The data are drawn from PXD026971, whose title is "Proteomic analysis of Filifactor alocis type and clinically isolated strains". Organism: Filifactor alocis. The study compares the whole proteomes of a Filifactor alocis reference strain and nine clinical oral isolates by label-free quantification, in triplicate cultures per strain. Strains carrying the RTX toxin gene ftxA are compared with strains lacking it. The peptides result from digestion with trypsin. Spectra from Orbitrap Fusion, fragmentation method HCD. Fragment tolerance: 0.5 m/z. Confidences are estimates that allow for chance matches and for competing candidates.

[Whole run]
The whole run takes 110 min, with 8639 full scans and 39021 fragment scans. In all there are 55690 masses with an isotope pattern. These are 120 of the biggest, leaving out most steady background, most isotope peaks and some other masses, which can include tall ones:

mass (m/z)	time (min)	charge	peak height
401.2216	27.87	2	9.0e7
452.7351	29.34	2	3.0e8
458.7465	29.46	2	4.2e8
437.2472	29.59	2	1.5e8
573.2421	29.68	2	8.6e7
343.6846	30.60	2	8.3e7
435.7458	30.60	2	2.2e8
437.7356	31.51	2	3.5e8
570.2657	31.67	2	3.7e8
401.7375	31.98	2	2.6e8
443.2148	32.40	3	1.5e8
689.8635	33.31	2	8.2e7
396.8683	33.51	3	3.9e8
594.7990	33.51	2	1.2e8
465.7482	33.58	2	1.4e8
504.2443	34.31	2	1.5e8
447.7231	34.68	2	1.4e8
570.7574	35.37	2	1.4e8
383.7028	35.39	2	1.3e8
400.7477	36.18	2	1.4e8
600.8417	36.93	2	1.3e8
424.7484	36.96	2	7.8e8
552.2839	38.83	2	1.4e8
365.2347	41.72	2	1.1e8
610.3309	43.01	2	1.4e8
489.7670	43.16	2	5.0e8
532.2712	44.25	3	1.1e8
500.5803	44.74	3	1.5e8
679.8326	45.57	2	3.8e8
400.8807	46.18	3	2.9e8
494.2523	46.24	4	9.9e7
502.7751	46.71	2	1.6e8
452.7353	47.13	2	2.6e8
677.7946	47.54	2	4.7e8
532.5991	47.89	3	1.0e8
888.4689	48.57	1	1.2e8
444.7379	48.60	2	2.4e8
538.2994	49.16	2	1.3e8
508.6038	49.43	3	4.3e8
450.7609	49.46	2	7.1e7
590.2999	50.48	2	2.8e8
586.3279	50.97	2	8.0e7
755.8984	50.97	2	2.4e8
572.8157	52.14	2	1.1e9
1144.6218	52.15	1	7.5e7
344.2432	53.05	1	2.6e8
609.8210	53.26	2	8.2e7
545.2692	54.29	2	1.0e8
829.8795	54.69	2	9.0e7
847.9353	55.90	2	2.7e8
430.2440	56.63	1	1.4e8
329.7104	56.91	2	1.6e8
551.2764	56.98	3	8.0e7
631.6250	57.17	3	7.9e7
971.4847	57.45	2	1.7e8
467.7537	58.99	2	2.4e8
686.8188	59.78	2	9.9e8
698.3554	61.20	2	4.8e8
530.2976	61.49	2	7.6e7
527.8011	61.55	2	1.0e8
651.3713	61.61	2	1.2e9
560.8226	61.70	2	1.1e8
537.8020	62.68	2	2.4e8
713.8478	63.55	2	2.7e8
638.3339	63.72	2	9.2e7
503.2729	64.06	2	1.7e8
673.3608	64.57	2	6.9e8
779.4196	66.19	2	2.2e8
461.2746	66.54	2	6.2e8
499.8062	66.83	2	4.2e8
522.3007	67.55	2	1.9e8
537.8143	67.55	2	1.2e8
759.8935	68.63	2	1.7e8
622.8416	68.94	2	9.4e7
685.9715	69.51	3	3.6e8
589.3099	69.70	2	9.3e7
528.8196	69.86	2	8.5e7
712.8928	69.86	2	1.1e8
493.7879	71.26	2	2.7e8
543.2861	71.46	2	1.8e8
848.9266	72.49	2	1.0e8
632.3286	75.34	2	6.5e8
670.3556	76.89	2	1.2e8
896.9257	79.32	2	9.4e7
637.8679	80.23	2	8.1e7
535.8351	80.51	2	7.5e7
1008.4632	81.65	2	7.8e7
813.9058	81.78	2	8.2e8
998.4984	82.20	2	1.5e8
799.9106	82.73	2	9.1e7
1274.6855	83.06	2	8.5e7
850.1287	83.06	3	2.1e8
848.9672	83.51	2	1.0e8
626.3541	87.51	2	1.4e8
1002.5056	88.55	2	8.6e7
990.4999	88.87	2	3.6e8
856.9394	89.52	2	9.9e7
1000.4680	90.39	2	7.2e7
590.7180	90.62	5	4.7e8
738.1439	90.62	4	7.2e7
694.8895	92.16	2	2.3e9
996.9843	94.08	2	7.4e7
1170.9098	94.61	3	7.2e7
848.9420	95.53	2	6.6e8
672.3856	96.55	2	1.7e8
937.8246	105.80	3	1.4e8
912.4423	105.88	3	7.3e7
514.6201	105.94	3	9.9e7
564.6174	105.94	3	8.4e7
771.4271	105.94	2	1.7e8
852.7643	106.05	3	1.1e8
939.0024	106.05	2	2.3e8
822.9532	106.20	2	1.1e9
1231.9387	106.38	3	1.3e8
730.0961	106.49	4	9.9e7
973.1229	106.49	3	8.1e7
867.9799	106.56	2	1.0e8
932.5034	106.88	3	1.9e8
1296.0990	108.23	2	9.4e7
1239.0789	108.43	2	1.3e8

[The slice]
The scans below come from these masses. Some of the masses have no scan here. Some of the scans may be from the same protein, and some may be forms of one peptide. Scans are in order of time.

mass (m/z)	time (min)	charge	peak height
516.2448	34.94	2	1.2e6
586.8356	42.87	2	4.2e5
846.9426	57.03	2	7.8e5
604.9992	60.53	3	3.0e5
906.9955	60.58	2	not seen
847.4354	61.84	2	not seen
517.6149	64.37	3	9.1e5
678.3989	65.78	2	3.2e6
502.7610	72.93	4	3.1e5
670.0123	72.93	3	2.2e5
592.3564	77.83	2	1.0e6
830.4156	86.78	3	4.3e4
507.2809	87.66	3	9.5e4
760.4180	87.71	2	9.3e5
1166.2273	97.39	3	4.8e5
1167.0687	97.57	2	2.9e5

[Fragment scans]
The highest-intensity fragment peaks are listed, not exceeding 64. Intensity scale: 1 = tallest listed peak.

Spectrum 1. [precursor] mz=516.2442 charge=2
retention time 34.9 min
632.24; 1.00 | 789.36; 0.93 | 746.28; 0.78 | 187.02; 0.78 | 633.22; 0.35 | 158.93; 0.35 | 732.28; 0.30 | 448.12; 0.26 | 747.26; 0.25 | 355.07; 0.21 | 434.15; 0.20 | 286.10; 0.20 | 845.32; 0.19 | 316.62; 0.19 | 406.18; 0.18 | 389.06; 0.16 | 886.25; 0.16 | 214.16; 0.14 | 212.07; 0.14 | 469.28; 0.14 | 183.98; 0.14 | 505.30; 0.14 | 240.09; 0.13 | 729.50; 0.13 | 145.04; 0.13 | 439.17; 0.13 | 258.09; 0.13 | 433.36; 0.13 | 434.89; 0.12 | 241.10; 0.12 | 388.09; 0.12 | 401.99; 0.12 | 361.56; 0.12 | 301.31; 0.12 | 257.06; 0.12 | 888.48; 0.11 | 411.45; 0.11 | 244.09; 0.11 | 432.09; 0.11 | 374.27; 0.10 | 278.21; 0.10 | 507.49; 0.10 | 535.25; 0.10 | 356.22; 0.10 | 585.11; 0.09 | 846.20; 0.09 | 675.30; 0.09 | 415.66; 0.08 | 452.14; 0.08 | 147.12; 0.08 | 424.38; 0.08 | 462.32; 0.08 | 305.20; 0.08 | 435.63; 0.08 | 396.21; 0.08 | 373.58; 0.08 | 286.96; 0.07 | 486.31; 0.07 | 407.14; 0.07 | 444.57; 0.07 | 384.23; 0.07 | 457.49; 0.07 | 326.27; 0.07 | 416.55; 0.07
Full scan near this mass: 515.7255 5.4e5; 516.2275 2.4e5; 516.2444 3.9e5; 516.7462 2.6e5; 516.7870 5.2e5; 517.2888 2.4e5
Matched peaks: 147.12 = y1, 278.21 = y2, 406.18 = y3, 535.25 = y4, 632.24 = y5, 316.62 = y5^2+, 746.28 = y6, 373.58 = y6^2+, 845.32 = y7, 187.02 = b2, 286.10 = b3, 388.09 = y3-18, 158.93 = a2, 258.09 = a3, 633.22 = y5 M+1, 747.26 = y6 M+1, 846.20 = y7 M+1
Candidate: DAVNPEQMK (confidence 0.99)
From: Septum site-determining protein MinD (minD, D6GSJ5)

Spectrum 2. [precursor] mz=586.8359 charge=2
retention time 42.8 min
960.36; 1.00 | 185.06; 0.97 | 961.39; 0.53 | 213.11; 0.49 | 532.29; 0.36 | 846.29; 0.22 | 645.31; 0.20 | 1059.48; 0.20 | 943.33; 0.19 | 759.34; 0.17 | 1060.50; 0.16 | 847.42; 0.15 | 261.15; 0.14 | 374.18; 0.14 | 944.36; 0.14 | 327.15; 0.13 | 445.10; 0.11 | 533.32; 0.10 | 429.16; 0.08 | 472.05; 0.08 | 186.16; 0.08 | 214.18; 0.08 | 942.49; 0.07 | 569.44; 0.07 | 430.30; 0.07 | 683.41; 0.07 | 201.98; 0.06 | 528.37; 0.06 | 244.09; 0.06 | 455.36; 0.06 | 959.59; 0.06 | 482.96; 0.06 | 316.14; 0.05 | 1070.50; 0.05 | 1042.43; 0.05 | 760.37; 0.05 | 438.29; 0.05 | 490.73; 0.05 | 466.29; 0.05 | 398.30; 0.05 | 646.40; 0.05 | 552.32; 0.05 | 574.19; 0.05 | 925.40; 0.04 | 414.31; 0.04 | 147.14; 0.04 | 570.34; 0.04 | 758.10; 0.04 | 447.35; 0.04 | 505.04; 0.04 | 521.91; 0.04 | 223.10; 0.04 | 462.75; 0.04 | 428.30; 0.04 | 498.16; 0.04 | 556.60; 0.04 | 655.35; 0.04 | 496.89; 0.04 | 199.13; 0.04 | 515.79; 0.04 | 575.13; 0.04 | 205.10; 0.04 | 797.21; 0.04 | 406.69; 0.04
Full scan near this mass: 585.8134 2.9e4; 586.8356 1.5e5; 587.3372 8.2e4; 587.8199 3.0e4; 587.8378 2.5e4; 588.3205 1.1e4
Matched peaks: 147.14 = y1, 261.15 = y2, 374.18 = y3, 445.10 = y4, 532.29 = y5, 645.31 = y6, 759.34 = y7, 846.29 = y8, 960.36 = y9, 1059.48 = y10, 213.11 = b2, 327.15 = b3, 244.09 = y2-17, 942.49 = y9-18, 943.33 = y9-17, 1042.43 = y10-17, 185.06 = a2, 533.32 = y5 M+1, 646.40 = y6 M+1, 760.37 = y7 M+1, 847.42 = y8 M+1, 944.36 = y9-17 M+1, 961.39 = y9 M+1, 1060.50 = y10 M+1
Candidate: IVNSNISALNK (confidence 0.99)
From: LemA family protein (HMPREF0389_00956, D6GQI1)

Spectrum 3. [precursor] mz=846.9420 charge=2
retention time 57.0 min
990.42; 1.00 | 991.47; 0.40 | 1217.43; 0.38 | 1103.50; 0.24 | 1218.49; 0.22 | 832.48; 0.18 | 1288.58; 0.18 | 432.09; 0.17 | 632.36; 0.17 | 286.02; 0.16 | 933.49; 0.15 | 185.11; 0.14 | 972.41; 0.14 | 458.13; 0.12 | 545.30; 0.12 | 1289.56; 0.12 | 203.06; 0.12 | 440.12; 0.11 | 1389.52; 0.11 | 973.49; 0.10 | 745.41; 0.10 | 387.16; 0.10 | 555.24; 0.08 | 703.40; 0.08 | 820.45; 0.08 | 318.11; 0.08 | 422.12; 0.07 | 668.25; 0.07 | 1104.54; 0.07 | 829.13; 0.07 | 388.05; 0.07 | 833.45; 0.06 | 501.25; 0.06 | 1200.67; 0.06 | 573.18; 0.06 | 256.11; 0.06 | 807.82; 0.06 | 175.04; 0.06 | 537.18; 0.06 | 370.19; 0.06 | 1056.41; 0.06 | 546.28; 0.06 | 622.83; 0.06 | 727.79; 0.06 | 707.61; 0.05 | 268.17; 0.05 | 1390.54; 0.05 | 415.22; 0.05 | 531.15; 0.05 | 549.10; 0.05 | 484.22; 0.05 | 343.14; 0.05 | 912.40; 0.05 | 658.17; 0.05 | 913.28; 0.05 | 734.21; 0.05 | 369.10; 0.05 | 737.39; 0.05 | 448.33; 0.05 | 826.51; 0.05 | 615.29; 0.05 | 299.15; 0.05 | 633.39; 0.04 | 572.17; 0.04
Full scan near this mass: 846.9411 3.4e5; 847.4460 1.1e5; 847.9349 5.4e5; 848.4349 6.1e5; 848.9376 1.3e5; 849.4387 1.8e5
Matched peaks: 318.11 = y3, 432.09 = y4, 545.30 = y5, 632.36 = y6, 745.41 = y7, 832.48 = y8, 933.49 = y9, 990.42 = y10, 1103.50 = y11, 1217.43 = y12, 1288.58 = y13, 1389.52 = y14, 203.06 = b2, 703.40 = b7, 415.22 = y4-17, 615.29 = y6-17, 972.41 = y10-18, 1200.67 = y12-17, 185.11 = b2-18, 286.02 = b3-18, 387.16 = b4-18, 458.13 = b5-18, 572.17 = b6-18, 573.18 = b6-17, 175.04 = a2, 448.33 = a5, 546.28 = y5 M+1, 633.39 = y6 M+1, 973.49 = y10-18 M+1, 991.47 = y10 M+1, 1104.54 = y11 M+1, 1218.49 = y12 M+1, 1289.56 = y13 M+1, 1390.54 = y14 M+1
Candidate: TTTTANLGTSLSLNGNK (confidence 0.99)
From: Septum site-determining protein MinD (minD, D6GSJ5)

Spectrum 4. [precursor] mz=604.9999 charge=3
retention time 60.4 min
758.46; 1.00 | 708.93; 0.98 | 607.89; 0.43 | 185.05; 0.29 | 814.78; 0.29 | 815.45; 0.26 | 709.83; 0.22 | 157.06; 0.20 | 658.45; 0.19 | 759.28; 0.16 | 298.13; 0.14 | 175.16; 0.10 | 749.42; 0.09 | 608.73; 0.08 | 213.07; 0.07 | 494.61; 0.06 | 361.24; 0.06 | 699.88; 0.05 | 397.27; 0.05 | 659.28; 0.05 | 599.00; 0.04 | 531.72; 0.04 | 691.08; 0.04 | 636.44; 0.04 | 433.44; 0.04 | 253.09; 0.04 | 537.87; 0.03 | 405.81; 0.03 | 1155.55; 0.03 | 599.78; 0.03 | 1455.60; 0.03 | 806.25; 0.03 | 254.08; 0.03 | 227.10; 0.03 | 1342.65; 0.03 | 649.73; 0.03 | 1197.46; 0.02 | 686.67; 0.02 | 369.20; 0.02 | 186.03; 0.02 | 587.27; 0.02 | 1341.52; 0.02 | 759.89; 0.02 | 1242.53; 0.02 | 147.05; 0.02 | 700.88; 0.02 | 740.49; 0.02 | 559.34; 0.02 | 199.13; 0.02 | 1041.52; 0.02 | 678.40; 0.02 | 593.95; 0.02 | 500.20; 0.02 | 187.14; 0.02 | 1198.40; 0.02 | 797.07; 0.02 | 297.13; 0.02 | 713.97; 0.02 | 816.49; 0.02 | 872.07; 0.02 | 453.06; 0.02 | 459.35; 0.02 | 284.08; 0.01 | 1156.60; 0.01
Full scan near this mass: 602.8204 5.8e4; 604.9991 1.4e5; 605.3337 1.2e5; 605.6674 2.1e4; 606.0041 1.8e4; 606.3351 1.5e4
Matched peaks: 175.16 = y1, 361.24 = y3, 494.61 = y9^2+, 607.89 = y11^2+, 658.45 = y12^2+, 708.93 = y13^2+, 758.46 = y14^2+, 814.78 = y15^2+, 185.05 = b2, 298.13 = b3, 397.27 = b4, 699.88 = y13-18^2+, 749.42 = y14-18^2+, 369.20 = a4, 157.06 = a2 or y1-18
Candidate: ALIVTTPEVSAVRDADR (confidence 0.99)
From: Septum site-determining protein MinD (minD, D6GSJ5)

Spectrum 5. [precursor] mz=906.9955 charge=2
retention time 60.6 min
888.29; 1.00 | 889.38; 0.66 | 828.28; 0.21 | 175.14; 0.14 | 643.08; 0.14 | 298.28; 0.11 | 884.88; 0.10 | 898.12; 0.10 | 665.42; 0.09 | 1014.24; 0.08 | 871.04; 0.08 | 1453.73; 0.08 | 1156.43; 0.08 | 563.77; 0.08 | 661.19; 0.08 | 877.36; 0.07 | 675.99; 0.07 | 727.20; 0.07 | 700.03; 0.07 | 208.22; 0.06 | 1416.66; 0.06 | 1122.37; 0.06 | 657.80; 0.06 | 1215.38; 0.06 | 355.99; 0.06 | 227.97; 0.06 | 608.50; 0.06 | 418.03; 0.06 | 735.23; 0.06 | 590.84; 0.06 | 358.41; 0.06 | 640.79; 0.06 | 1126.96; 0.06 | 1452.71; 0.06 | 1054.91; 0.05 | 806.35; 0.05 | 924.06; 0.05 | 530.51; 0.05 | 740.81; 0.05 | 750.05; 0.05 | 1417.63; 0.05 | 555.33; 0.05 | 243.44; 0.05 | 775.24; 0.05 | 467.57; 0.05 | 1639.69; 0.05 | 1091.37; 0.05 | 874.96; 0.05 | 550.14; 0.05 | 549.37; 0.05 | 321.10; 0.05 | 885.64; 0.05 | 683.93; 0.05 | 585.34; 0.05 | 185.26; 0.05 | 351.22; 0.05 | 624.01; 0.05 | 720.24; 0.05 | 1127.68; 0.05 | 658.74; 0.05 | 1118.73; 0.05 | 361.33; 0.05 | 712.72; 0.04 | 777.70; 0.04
The same neutral mass as scan 4, in a different charge state and at about the same time. Recurring here: scan 4's b2, b3, y1 and y3.
Matched peaks: 175.14 = y1, 361.33 = y3, 1416.66 = y13, 185.26 = b2, 298.28 = b3, 1452.71 = b14, 898.12 = p-18^2+, 1417.63 = y13 M+1
Candidate: ALIVTTPEVSAVRDADR (confidence 0.95)
From: Septum site-determining protein MinD (minD, D6GSJ5)

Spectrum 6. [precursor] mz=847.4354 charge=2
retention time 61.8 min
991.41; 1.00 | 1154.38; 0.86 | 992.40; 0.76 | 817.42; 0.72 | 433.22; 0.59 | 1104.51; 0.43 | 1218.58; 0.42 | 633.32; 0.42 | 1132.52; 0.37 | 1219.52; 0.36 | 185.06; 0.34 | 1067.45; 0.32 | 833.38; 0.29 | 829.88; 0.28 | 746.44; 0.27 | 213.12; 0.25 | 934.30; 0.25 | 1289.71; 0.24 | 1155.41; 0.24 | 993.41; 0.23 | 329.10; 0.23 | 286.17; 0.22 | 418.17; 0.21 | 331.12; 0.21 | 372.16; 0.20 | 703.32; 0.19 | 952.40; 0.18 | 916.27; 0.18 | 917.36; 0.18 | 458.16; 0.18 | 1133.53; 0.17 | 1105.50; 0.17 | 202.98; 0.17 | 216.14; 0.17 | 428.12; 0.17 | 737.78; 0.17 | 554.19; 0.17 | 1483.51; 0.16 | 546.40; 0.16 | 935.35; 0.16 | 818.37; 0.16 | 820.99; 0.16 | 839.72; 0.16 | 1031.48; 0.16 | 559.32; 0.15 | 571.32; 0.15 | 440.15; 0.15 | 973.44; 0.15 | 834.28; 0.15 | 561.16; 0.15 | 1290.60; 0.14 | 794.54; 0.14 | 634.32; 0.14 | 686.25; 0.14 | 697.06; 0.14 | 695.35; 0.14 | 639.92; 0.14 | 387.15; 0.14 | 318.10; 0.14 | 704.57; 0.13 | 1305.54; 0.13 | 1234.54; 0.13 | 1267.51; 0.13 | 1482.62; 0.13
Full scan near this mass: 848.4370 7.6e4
Relative to scan 3, this peptide measures about 0.99 Da heavier. Shared peaks include that scan's b2, b7 and y3.
Matched peaks: 318.10 = y3, 433.22 = y4, 633.32 = y6, 833.38 = y8, 934.30 = y9, 991.41 = y10, 1104.51 = y11, 1218.58 = y12, 1289.71 = y13, 202.98 = b2, 703.32 = b7, 973.44 = y10-18, 185.06 = b2-18, 286.17 = b3-18, 387.15 = b4-18, 458.16 = b5-18, 686.25 = b7-17, 746.44 = y7 or y15^2+, 634.32 = y6 M+1, 834.28 = y8 M+1, 935.35 = y9 M+1, 992.40 = y10 M+1, 1105.50 = y11 M+1, 1219.52 = y12 M+1, 1290.60 = y13 M+1
Candidate: TTTTANLGTSLSLN(+0.98)GNK (confidence 0.95)
From: Septum site-determining protein MinD (minD, D6GSJ5)

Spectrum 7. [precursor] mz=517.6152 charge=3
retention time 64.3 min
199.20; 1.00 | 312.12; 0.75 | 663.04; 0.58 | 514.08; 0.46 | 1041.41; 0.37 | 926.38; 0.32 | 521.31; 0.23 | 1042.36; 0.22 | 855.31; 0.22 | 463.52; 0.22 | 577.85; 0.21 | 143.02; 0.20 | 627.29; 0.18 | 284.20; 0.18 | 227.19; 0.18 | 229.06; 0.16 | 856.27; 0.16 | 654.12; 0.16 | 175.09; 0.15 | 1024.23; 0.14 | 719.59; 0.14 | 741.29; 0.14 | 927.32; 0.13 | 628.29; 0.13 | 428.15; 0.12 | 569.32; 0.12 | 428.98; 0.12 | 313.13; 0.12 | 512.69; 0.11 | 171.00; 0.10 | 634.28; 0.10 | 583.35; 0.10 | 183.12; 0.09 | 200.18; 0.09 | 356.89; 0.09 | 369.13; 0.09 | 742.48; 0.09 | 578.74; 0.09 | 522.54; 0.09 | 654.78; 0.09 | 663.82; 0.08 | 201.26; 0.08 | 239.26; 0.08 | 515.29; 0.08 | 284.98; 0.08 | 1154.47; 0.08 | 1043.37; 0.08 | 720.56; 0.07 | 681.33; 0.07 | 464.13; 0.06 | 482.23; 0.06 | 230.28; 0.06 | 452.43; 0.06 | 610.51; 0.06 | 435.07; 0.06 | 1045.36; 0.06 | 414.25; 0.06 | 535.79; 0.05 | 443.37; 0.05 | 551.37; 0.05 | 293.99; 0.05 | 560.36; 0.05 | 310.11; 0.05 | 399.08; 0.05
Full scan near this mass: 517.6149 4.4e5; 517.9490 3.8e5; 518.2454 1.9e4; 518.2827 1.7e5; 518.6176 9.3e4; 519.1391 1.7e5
Matched peaks: 175.09 = y1, 312.12 = y2, 514.08 = y4, 627.29 = y5, 741.29 = y6, 855.31 = y7, 428.15 = y7^2+, 926.38 = y8, 463.52 = y8^2+, 1041.41 = y9, 521.31 = y9^2+, 1154.47 = y10, 577.85 = y10^2+, 634.28 = y11^2+, 663.04 = y12^2+, 719.59 = y13^2+, 227.19 = b2, 284.20 = b3, 199.20 = a2, 927.32 = y8 M+1, 1042.36 = y9 M+1
Candidate: IIGLLDANNISDHR (confidence 0.99)
From: Septum site-determining protein MinD (minD, D6GSJ5)

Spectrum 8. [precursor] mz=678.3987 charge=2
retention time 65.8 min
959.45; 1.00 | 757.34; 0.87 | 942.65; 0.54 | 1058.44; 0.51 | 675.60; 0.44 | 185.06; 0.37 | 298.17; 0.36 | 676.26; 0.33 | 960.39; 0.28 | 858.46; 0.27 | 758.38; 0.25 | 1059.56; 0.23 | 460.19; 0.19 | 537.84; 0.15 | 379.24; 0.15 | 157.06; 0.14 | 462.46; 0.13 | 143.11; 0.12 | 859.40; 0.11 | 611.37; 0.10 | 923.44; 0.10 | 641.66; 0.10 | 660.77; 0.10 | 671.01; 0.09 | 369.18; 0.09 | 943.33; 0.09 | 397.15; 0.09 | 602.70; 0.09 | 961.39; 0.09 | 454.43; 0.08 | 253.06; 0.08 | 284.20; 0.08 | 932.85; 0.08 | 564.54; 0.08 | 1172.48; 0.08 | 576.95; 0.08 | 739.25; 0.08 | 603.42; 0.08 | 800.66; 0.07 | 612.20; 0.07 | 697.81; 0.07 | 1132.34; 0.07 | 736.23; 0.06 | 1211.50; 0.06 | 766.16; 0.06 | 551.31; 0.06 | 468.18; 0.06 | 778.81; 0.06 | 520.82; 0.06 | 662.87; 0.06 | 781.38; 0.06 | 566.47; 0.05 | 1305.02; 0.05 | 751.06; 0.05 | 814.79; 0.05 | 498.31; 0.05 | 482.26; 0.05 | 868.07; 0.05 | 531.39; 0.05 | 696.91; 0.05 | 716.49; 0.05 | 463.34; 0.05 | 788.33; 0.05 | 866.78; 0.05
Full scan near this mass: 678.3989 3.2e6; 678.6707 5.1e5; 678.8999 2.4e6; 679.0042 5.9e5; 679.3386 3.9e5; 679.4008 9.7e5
Against scan 5, this peptide measures about 457.19 Da lighter. The peaks in common include scan 5's b2 and b3. Shifted by that mass: that scan's y13 to 959.45 (y9 here).
Matched peaks: 531.39 = y5, 757.34 = y7, 858.46 = y8, 959.45 = y9, 1058.44 = y10, 185.06 = b2, 298.17 = b3, 397.15 = b4, 498.31 = b5, 520.82 = y10-18^2+, 379.24 = b4-18, 369.18 = a4, 157.06 = a2 or y1-18, 758.38 = y7 M+1, 859.40 = y8 M+1, 960.39 = y9 M+1, 1059.56 = y10 M+1
Candidate: ALIVTTPEVSAVR (confidence 0.99)
From: Septum site-determining protein MinD (minD, D6GSJ5)

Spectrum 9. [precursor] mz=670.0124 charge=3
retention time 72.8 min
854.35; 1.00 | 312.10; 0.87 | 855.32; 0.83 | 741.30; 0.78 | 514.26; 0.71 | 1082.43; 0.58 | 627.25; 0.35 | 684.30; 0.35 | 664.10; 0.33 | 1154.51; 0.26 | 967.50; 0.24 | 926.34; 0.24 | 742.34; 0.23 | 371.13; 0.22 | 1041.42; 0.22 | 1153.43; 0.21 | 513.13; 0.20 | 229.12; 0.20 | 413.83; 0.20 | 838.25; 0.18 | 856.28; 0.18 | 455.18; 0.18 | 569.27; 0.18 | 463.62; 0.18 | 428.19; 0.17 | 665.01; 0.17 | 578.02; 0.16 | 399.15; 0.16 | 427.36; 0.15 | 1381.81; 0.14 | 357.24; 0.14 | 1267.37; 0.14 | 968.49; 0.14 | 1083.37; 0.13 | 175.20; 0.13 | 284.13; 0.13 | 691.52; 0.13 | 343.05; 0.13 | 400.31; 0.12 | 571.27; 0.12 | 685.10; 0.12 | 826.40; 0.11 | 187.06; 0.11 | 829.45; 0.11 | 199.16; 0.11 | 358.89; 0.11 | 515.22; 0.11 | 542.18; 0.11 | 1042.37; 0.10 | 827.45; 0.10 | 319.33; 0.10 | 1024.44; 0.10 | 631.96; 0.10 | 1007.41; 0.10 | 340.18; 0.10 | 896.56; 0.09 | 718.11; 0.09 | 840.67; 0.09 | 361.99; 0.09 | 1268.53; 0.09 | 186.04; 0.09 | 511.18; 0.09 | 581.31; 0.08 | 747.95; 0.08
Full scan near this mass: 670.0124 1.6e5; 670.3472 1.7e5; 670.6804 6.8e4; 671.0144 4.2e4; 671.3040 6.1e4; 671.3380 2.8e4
Relative to scan 7, the neutral mass is about 457.19 Da heavier. The peaks in common include that scan's y4, y5, y7, y8, y8^2+, y9, y10 and y10^2+. Moved by the same mass: that scan's b2 to 684.30 (b6 here).
Matched peaks: 312.10 = y2, 514.26 = y4, 627.25 = y5, 855.32 = y7, 926.34 = y8, 463.62 = y8^2+, 1041.42 = y9, 1154.51 = y10, 578.02 = y10^2+, 187.06 = b2, 571.27 = b5, 684.30 = b6, 967.50 = b9, 1082.43 = b10, 542.18 = b10^2+, 1153.43 = b11, 691.52 = b13^2+, 747.95 = b14^2+, 826.40 = a8, 371.13 = b7^2+ or y6^2+, 428.19 = y7^2+ or b8^2+, 741.30 = y6 or b7, 854.35 = b8 or y15^2+, 664.10 = p-18^3+, 515.22 = y4 M+1, 685.10 = b6 M+1, 856.28 = y7 M+1, 968.49 = b9 M+1, 1042.37 = y9 M+1, 1083.37 = b10 M+1
Candidate: DADRIIGLLDANNISDHR (confidence 0.99)
From: Septum site-determining protein MinD (minD, D6GSJ5)

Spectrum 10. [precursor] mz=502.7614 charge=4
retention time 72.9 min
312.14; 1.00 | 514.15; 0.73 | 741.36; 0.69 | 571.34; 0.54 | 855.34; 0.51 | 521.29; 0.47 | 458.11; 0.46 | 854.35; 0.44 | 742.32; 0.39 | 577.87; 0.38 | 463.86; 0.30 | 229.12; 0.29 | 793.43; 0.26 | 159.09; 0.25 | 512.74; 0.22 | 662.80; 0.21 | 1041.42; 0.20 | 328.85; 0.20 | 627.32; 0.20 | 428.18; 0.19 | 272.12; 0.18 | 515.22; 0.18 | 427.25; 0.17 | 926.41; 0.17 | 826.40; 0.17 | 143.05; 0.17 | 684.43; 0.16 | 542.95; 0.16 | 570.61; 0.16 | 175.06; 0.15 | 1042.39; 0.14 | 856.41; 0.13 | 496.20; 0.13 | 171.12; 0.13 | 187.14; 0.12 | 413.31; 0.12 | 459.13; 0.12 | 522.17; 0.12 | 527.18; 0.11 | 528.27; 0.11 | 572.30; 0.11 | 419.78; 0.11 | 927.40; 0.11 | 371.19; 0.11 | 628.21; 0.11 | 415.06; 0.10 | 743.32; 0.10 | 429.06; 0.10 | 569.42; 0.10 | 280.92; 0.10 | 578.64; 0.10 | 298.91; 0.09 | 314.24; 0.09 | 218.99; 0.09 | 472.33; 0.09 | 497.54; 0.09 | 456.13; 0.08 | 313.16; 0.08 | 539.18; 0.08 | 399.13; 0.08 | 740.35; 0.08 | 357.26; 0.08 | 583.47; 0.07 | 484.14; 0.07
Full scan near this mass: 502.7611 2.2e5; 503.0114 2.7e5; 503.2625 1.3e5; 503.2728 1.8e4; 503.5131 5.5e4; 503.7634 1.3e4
Same neutral mass as scan 9, in a different charge state and at about the same time. Recurring here: that scan's y2, y4, y5, y7, y8, y8^2+, y9 and y10^2+.
Matched peaks: 175.06 = y1, 312.14 = y2, 427.25 = y3, 514.15 = y4, 627.32 = y5, 314.24 = y5^2+, 855.34 = y7, 926.41 = y8, 463.86 = y8^2+, 1041.42 = y9, 521.29 = y9^2+, 577.87 = y10^2+, 662.80 = y12^2+, 187.14 = b2, 458.11 = b4, 571.34 = b5, 684.43 = b6, 484.14 = b9^2+, 496.20 = y4-18, 159.09 = a2, 826.40 = a8, 371.19 = b7^2+ or y6^2+, 428.18 = y7^2+ or b8^2+, 741.36 = y6 or b7, 854.35 = b8 or y15^2+, 459.13 = b4 M+1, 515.22 = y4 M+1, 572.30 = b5 M+1, 628.21 = y5 M+1, 856.41 = y7 M+1, 927.40 = y8 M+1, 1042.39 = y9 M+1
Candidate: DADRIIGLLDANNISDHR (confidence 0.99)
From: Septum site-determining protein MinD (minD, D6GSJ5)

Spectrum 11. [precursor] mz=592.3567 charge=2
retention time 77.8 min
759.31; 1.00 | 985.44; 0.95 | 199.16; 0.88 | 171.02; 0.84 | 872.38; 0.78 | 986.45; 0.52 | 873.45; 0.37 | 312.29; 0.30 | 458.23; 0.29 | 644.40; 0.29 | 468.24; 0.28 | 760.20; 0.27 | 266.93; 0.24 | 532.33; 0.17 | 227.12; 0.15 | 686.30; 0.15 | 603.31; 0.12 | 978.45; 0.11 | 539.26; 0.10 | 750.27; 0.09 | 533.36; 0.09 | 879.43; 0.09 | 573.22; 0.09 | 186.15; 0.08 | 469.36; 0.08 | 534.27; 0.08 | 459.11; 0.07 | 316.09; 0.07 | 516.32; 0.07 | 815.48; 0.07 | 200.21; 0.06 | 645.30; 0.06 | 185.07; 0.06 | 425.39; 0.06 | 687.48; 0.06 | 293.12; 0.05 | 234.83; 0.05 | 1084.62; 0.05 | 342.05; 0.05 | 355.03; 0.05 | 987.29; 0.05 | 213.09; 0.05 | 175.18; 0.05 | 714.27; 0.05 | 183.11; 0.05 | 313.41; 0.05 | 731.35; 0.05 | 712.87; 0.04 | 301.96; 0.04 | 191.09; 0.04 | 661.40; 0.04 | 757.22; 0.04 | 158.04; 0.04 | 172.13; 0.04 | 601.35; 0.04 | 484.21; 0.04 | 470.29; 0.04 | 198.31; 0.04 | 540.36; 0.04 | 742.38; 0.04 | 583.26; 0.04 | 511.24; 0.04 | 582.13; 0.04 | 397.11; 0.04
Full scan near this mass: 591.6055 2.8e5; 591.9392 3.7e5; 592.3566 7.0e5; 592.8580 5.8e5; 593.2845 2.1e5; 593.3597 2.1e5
Matched peaks: 175.18 = y1, 458.23 = y4, 573.22 = y5, 644.40 = y6, 759.31 = y7, 872.38 = y8, 985.44 = y9, 1084.62 = y10, 199.16 = b2, 312.29 = b3, 158.04 = y1-17, 742.38 = y7-17, 879.43 = b9-17, 171.02 = a2, 459.11 = y4 M+1, 645.30 = y6 M+1, 760.20 = y7 M+1, 873.45 = y8 M+1, 986.45 = y9 M+1
Candidate: VVIIDADIGLR (confidence 0.99)
From: Septum site-determining protein MinD (minD, D6GSJ5)

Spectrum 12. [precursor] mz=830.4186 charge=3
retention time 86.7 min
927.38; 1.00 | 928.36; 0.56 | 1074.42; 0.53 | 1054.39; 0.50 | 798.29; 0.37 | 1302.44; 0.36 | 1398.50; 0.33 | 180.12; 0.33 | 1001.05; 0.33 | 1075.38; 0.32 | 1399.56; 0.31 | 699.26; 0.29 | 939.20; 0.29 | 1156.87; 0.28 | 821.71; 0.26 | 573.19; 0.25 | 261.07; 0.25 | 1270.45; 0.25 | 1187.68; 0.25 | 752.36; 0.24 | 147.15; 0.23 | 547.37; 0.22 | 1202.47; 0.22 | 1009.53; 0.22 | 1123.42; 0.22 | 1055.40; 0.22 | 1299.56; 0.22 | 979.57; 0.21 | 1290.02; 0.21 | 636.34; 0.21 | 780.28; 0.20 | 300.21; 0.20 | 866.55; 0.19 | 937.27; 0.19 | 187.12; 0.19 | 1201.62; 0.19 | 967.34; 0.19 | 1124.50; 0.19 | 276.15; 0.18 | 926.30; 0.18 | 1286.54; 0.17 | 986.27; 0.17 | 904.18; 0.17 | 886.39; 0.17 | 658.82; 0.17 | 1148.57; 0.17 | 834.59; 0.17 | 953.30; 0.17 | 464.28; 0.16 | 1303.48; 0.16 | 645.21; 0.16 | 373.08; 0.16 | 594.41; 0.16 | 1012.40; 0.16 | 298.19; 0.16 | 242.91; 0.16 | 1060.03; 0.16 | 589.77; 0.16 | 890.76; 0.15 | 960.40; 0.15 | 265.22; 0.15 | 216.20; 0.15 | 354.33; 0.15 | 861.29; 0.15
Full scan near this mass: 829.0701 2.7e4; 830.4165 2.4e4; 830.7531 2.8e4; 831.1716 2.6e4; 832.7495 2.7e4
Matched peaks: 276.15 = y2, 752.36 = y6, 967.34 = y8, 1054.39 = y9, 1201.62 = y10, 1302.44 = y11, 960.40 = y16^2+, 699.26 = b6, 798.29 = b7, 927.38 = b8, 464.28 = b8^2+, 1074.42 = b9, 594.41 = b10^2+, 645.21 = b11^2+, 780.28 = b7-18, 928.36 = b8 M+1, 1055.40 = y9 M+1, 1075.38 = b9 M+1, 1303.48 = y11 M+1
Candidate: RVQGEEVEFLTFSTNDTFLTR (confidence 0.98)
From: Septum site-determining protein MinD (minD, D6GSJ5)

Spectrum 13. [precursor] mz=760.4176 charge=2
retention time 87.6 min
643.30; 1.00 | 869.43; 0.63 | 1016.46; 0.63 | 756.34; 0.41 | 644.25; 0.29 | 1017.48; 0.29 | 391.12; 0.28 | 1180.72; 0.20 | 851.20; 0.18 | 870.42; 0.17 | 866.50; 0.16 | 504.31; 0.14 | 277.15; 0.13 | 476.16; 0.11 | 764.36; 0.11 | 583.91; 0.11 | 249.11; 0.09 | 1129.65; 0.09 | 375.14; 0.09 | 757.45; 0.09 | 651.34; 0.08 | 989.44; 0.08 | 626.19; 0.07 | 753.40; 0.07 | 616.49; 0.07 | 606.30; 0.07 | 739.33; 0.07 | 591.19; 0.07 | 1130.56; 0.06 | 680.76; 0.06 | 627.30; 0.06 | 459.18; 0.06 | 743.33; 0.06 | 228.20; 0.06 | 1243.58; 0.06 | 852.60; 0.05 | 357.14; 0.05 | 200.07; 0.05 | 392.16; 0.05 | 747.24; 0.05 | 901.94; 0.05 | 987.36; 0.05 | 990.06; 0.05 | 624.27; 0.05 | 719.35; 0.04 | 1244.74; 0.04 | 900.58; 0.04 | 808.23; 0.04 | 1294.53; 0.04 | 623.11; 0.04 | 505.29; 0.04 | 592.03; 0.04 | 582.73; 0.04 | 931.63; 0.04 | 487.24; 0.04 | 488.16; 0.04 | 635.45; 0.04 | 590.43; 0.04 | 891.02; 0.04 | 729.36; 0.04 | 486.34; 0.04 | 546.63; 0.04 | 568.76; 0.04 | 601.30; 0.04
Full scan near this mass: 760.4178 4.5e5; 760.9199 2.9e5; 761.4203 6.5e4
Matched peaks: 643.30 = y6, 756.34 = y7, 869.43 = y8, 1016.46 = y9, 1129.65 = y10, 1243.58 = y11, 277.15 = b2, 391.12 = b3, 504.31 = b4, 651.34 = b5, 764.36 = b6, 739.33 = y7-17, 852.60 = y8-17, 486.34 = b4-18, 487.24 = b4-17, 747.24 = b6-17, 249.11 = a2, 476.16 = a4, 392.16 = b3 M+1, 505.29 = b4 M+1, 644.25 = y6 M+1, 757.45 = y7 M+1, 870.42 = y8 M+1, 1017.48 = y9 M+1, 1130.56 = y10 M+1
Candidate: FENLFLIPAAQTR (confidence 0.99)
From: Septum site-determining protein MinD (minD, D6GSJ5)

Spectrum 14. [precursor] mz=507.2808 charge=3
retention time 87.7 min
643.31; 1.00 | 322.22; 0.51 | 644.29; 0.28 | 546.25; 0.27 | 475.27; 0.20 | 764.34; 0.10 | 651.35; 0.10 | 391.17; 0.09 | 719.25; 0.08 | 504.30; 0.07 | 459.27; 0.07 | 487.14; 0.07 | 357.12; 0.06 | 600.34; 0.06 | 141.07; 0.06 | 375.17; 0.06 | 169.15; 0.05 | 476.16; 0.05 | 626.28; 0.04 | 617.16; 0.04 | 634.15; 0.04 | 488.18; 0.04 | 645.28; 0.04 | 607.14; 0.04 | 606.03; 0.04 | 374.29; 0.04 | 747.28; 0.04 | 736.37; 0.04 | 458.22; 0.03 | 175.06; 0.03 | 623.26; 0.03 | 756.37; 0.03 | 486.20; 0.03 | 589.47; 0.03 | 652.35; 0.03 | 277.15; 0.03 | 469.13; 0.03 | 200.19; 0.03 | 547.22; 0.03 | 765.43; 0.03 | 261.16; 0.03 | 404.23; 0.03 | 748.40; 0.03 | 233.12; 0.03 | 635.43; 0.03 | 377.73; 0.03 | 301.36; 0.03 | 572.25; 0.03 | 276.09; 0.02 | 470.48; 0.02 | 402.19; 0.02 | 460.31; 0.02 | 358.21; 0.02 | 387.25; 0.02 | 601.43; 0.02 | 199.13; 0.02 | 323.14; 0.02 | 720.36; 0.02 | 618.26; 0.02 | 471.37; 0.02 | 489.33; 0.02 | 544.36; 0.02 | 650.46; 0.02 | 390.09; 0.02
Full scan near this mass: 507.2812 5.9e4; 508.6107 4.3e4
The same neutral mass as scan 13, at another charge and at about the same time. Shared peaks include that scan's b2, b3, b4, b5, b6, y6 and y7.
Matched peaks: 175.06 = y1, 276.09 = y2, 404.23 = y3, 475.27 = y4, 546.25 = y5, 643.31 = y6, 322.22 = y6^2+, 756.37 = y7, 277.15 = b2, 391.17 = b3, 504.30 = b4, 651.35 = b5, 764.34 = b6, 486.20 = b4-18, 476.16 = y4 M+1, 547.22 = y5 M+1, 644.29 = y6 M+1, 652.35 = b5 M+1, 765.43 = b6 M+1
Candidate: FENLFLIPAAQTR (confidence 0.99)
From: Septum site-determining protein MinD (minD, D6GSJ5)

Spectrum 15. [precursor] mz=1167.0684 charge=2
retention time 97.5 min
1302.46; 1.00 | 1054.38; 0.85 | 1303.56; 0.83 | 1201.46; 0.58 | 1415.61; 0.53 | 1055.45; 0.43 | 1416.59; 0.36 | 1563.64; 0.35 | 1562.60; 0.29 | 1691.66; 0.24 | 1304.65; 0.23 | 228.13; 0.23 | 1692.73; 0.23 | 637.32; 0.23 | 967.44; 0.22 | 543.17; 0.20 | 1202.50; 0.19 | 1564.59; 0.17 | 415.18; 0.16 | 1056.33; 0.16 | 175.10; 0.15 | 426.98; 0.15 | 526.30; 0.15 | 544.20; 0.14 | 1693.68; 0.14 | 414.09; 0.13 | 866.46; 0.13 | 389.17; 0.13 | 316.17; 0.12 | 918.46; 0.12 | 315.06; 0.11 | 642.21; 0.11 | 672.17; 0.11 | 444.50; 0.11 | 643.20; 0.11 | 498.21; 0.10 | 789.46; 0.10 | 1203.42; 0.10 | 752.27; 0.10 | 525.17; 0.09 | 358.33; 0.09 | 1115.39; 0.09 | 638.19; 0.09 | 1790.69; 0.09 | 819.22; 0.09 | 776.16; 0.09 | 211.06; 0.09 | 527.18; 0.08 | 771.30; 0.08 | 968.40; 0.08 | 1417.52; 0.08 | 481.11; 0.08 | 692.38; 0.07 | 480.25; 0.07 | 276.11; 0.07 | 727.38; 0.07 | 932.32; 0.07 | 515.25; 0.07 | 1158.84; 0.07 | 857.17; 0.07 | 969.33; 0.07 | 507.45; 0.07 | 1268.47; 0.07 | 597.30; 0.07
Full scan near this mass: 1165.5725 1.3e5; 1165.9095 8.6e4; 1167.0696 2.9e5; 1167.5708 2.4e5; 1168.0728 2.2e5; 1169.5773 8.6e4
Against scan 12, the neutral mass is about 156.11 Da lighter. Recurring here: that scan's y2, y6, y8, y9, y10 and y11. Shifted by that mass: that scan's b6 to 543.17 (b5 here), b7 to 642.21 (b6 here), b8 to 771.30 (b7 here), b9 to 918.46 (b8 here).
Matched peaks: 175.10 = y1, 276.11 = y2, 389.17 = y3, 637.32 = y5, 752.27 = y6, 866.46 = y7, 967.44 = y8, 1054.38 = y9, 1201.46 = y10, 1302.46 = y11, 1415.61 = y12, 1562.60 = y13, 1691.66 = y14, 1790.69 = y15, 228.13 = b2, 414.09 = b4, 543.17 = b5, 642.21 = b6, 771.30 = b7, 918.46 = b8, 211.06 = b2-17, 525.17 = b5-18, 526.30 = b5-17, 1115.39 = b10-17, 1563.64 = b14-18, 515.25 = a5, 1158.84 = p-17^2+, 638.19 = y5 M+1, 968.40 = y8 M+1, 1055.45 = y9 M+1, 1202.50 = y10 M+1, 1303.56 = y11 M+1, 1416.59 = y12 M+1, 1692.73 = y14 M+1
Candidate: VQGEEVEFLTFSTNDTFLTR (confidence 0.99)
From: Septum site-determining protein MinD (minD, D6GSJ5)

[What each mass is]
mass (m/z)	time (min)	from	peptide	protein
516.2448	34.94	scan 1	DAVNPEQMK	minD
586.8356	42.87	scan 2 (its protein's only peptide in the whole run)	IVNSNISALNK	LemA family protein (D6GQI1) (rests on one peptide)
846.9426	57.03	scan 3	TTTTANLGTSLSLNGNK	minD
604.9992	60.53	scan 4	ALIVTTPEVSAVRDADR	minD
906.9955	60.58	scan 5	ALIVTTPEVSAVRDADR	minD
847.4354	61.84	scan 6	TTTTANLGTSLSLN(+0.98)GNK	minD
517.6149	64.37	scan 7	IIGLLDANNISDHR	minD
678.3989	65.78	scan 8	ALIVTTPEVSAVR	minD
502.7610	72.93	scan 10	DADRIIGLLDANNISDHR	minD
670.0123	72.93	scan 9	DADRIIGLLDANNISDHR	minD
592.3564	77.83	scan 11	VVIIDADIGLR	minD
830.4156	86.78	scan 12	RVQGEEVEFLTFSTNDTFLTR	minD
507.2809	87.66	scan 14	FENLFLIPAAQTR	minD
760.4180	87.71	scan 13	FENLFLIPAAQTR	minD
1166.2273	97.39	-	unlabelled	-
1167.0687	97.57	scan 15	VQGEEVEFLTFSTNDTFLTR	minD

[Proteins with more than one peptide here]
- Scans 1, 3, 4, 5, 6, 7, 8, 9, 10, 11, 12, 13, 14 and 15: 10 peptides of Septum site-determining protein MinD (minD, D6GSJ5). These scans cover residues 17-44, 80-92, 95-103, 138-168 and 236-256 of its 264 residues.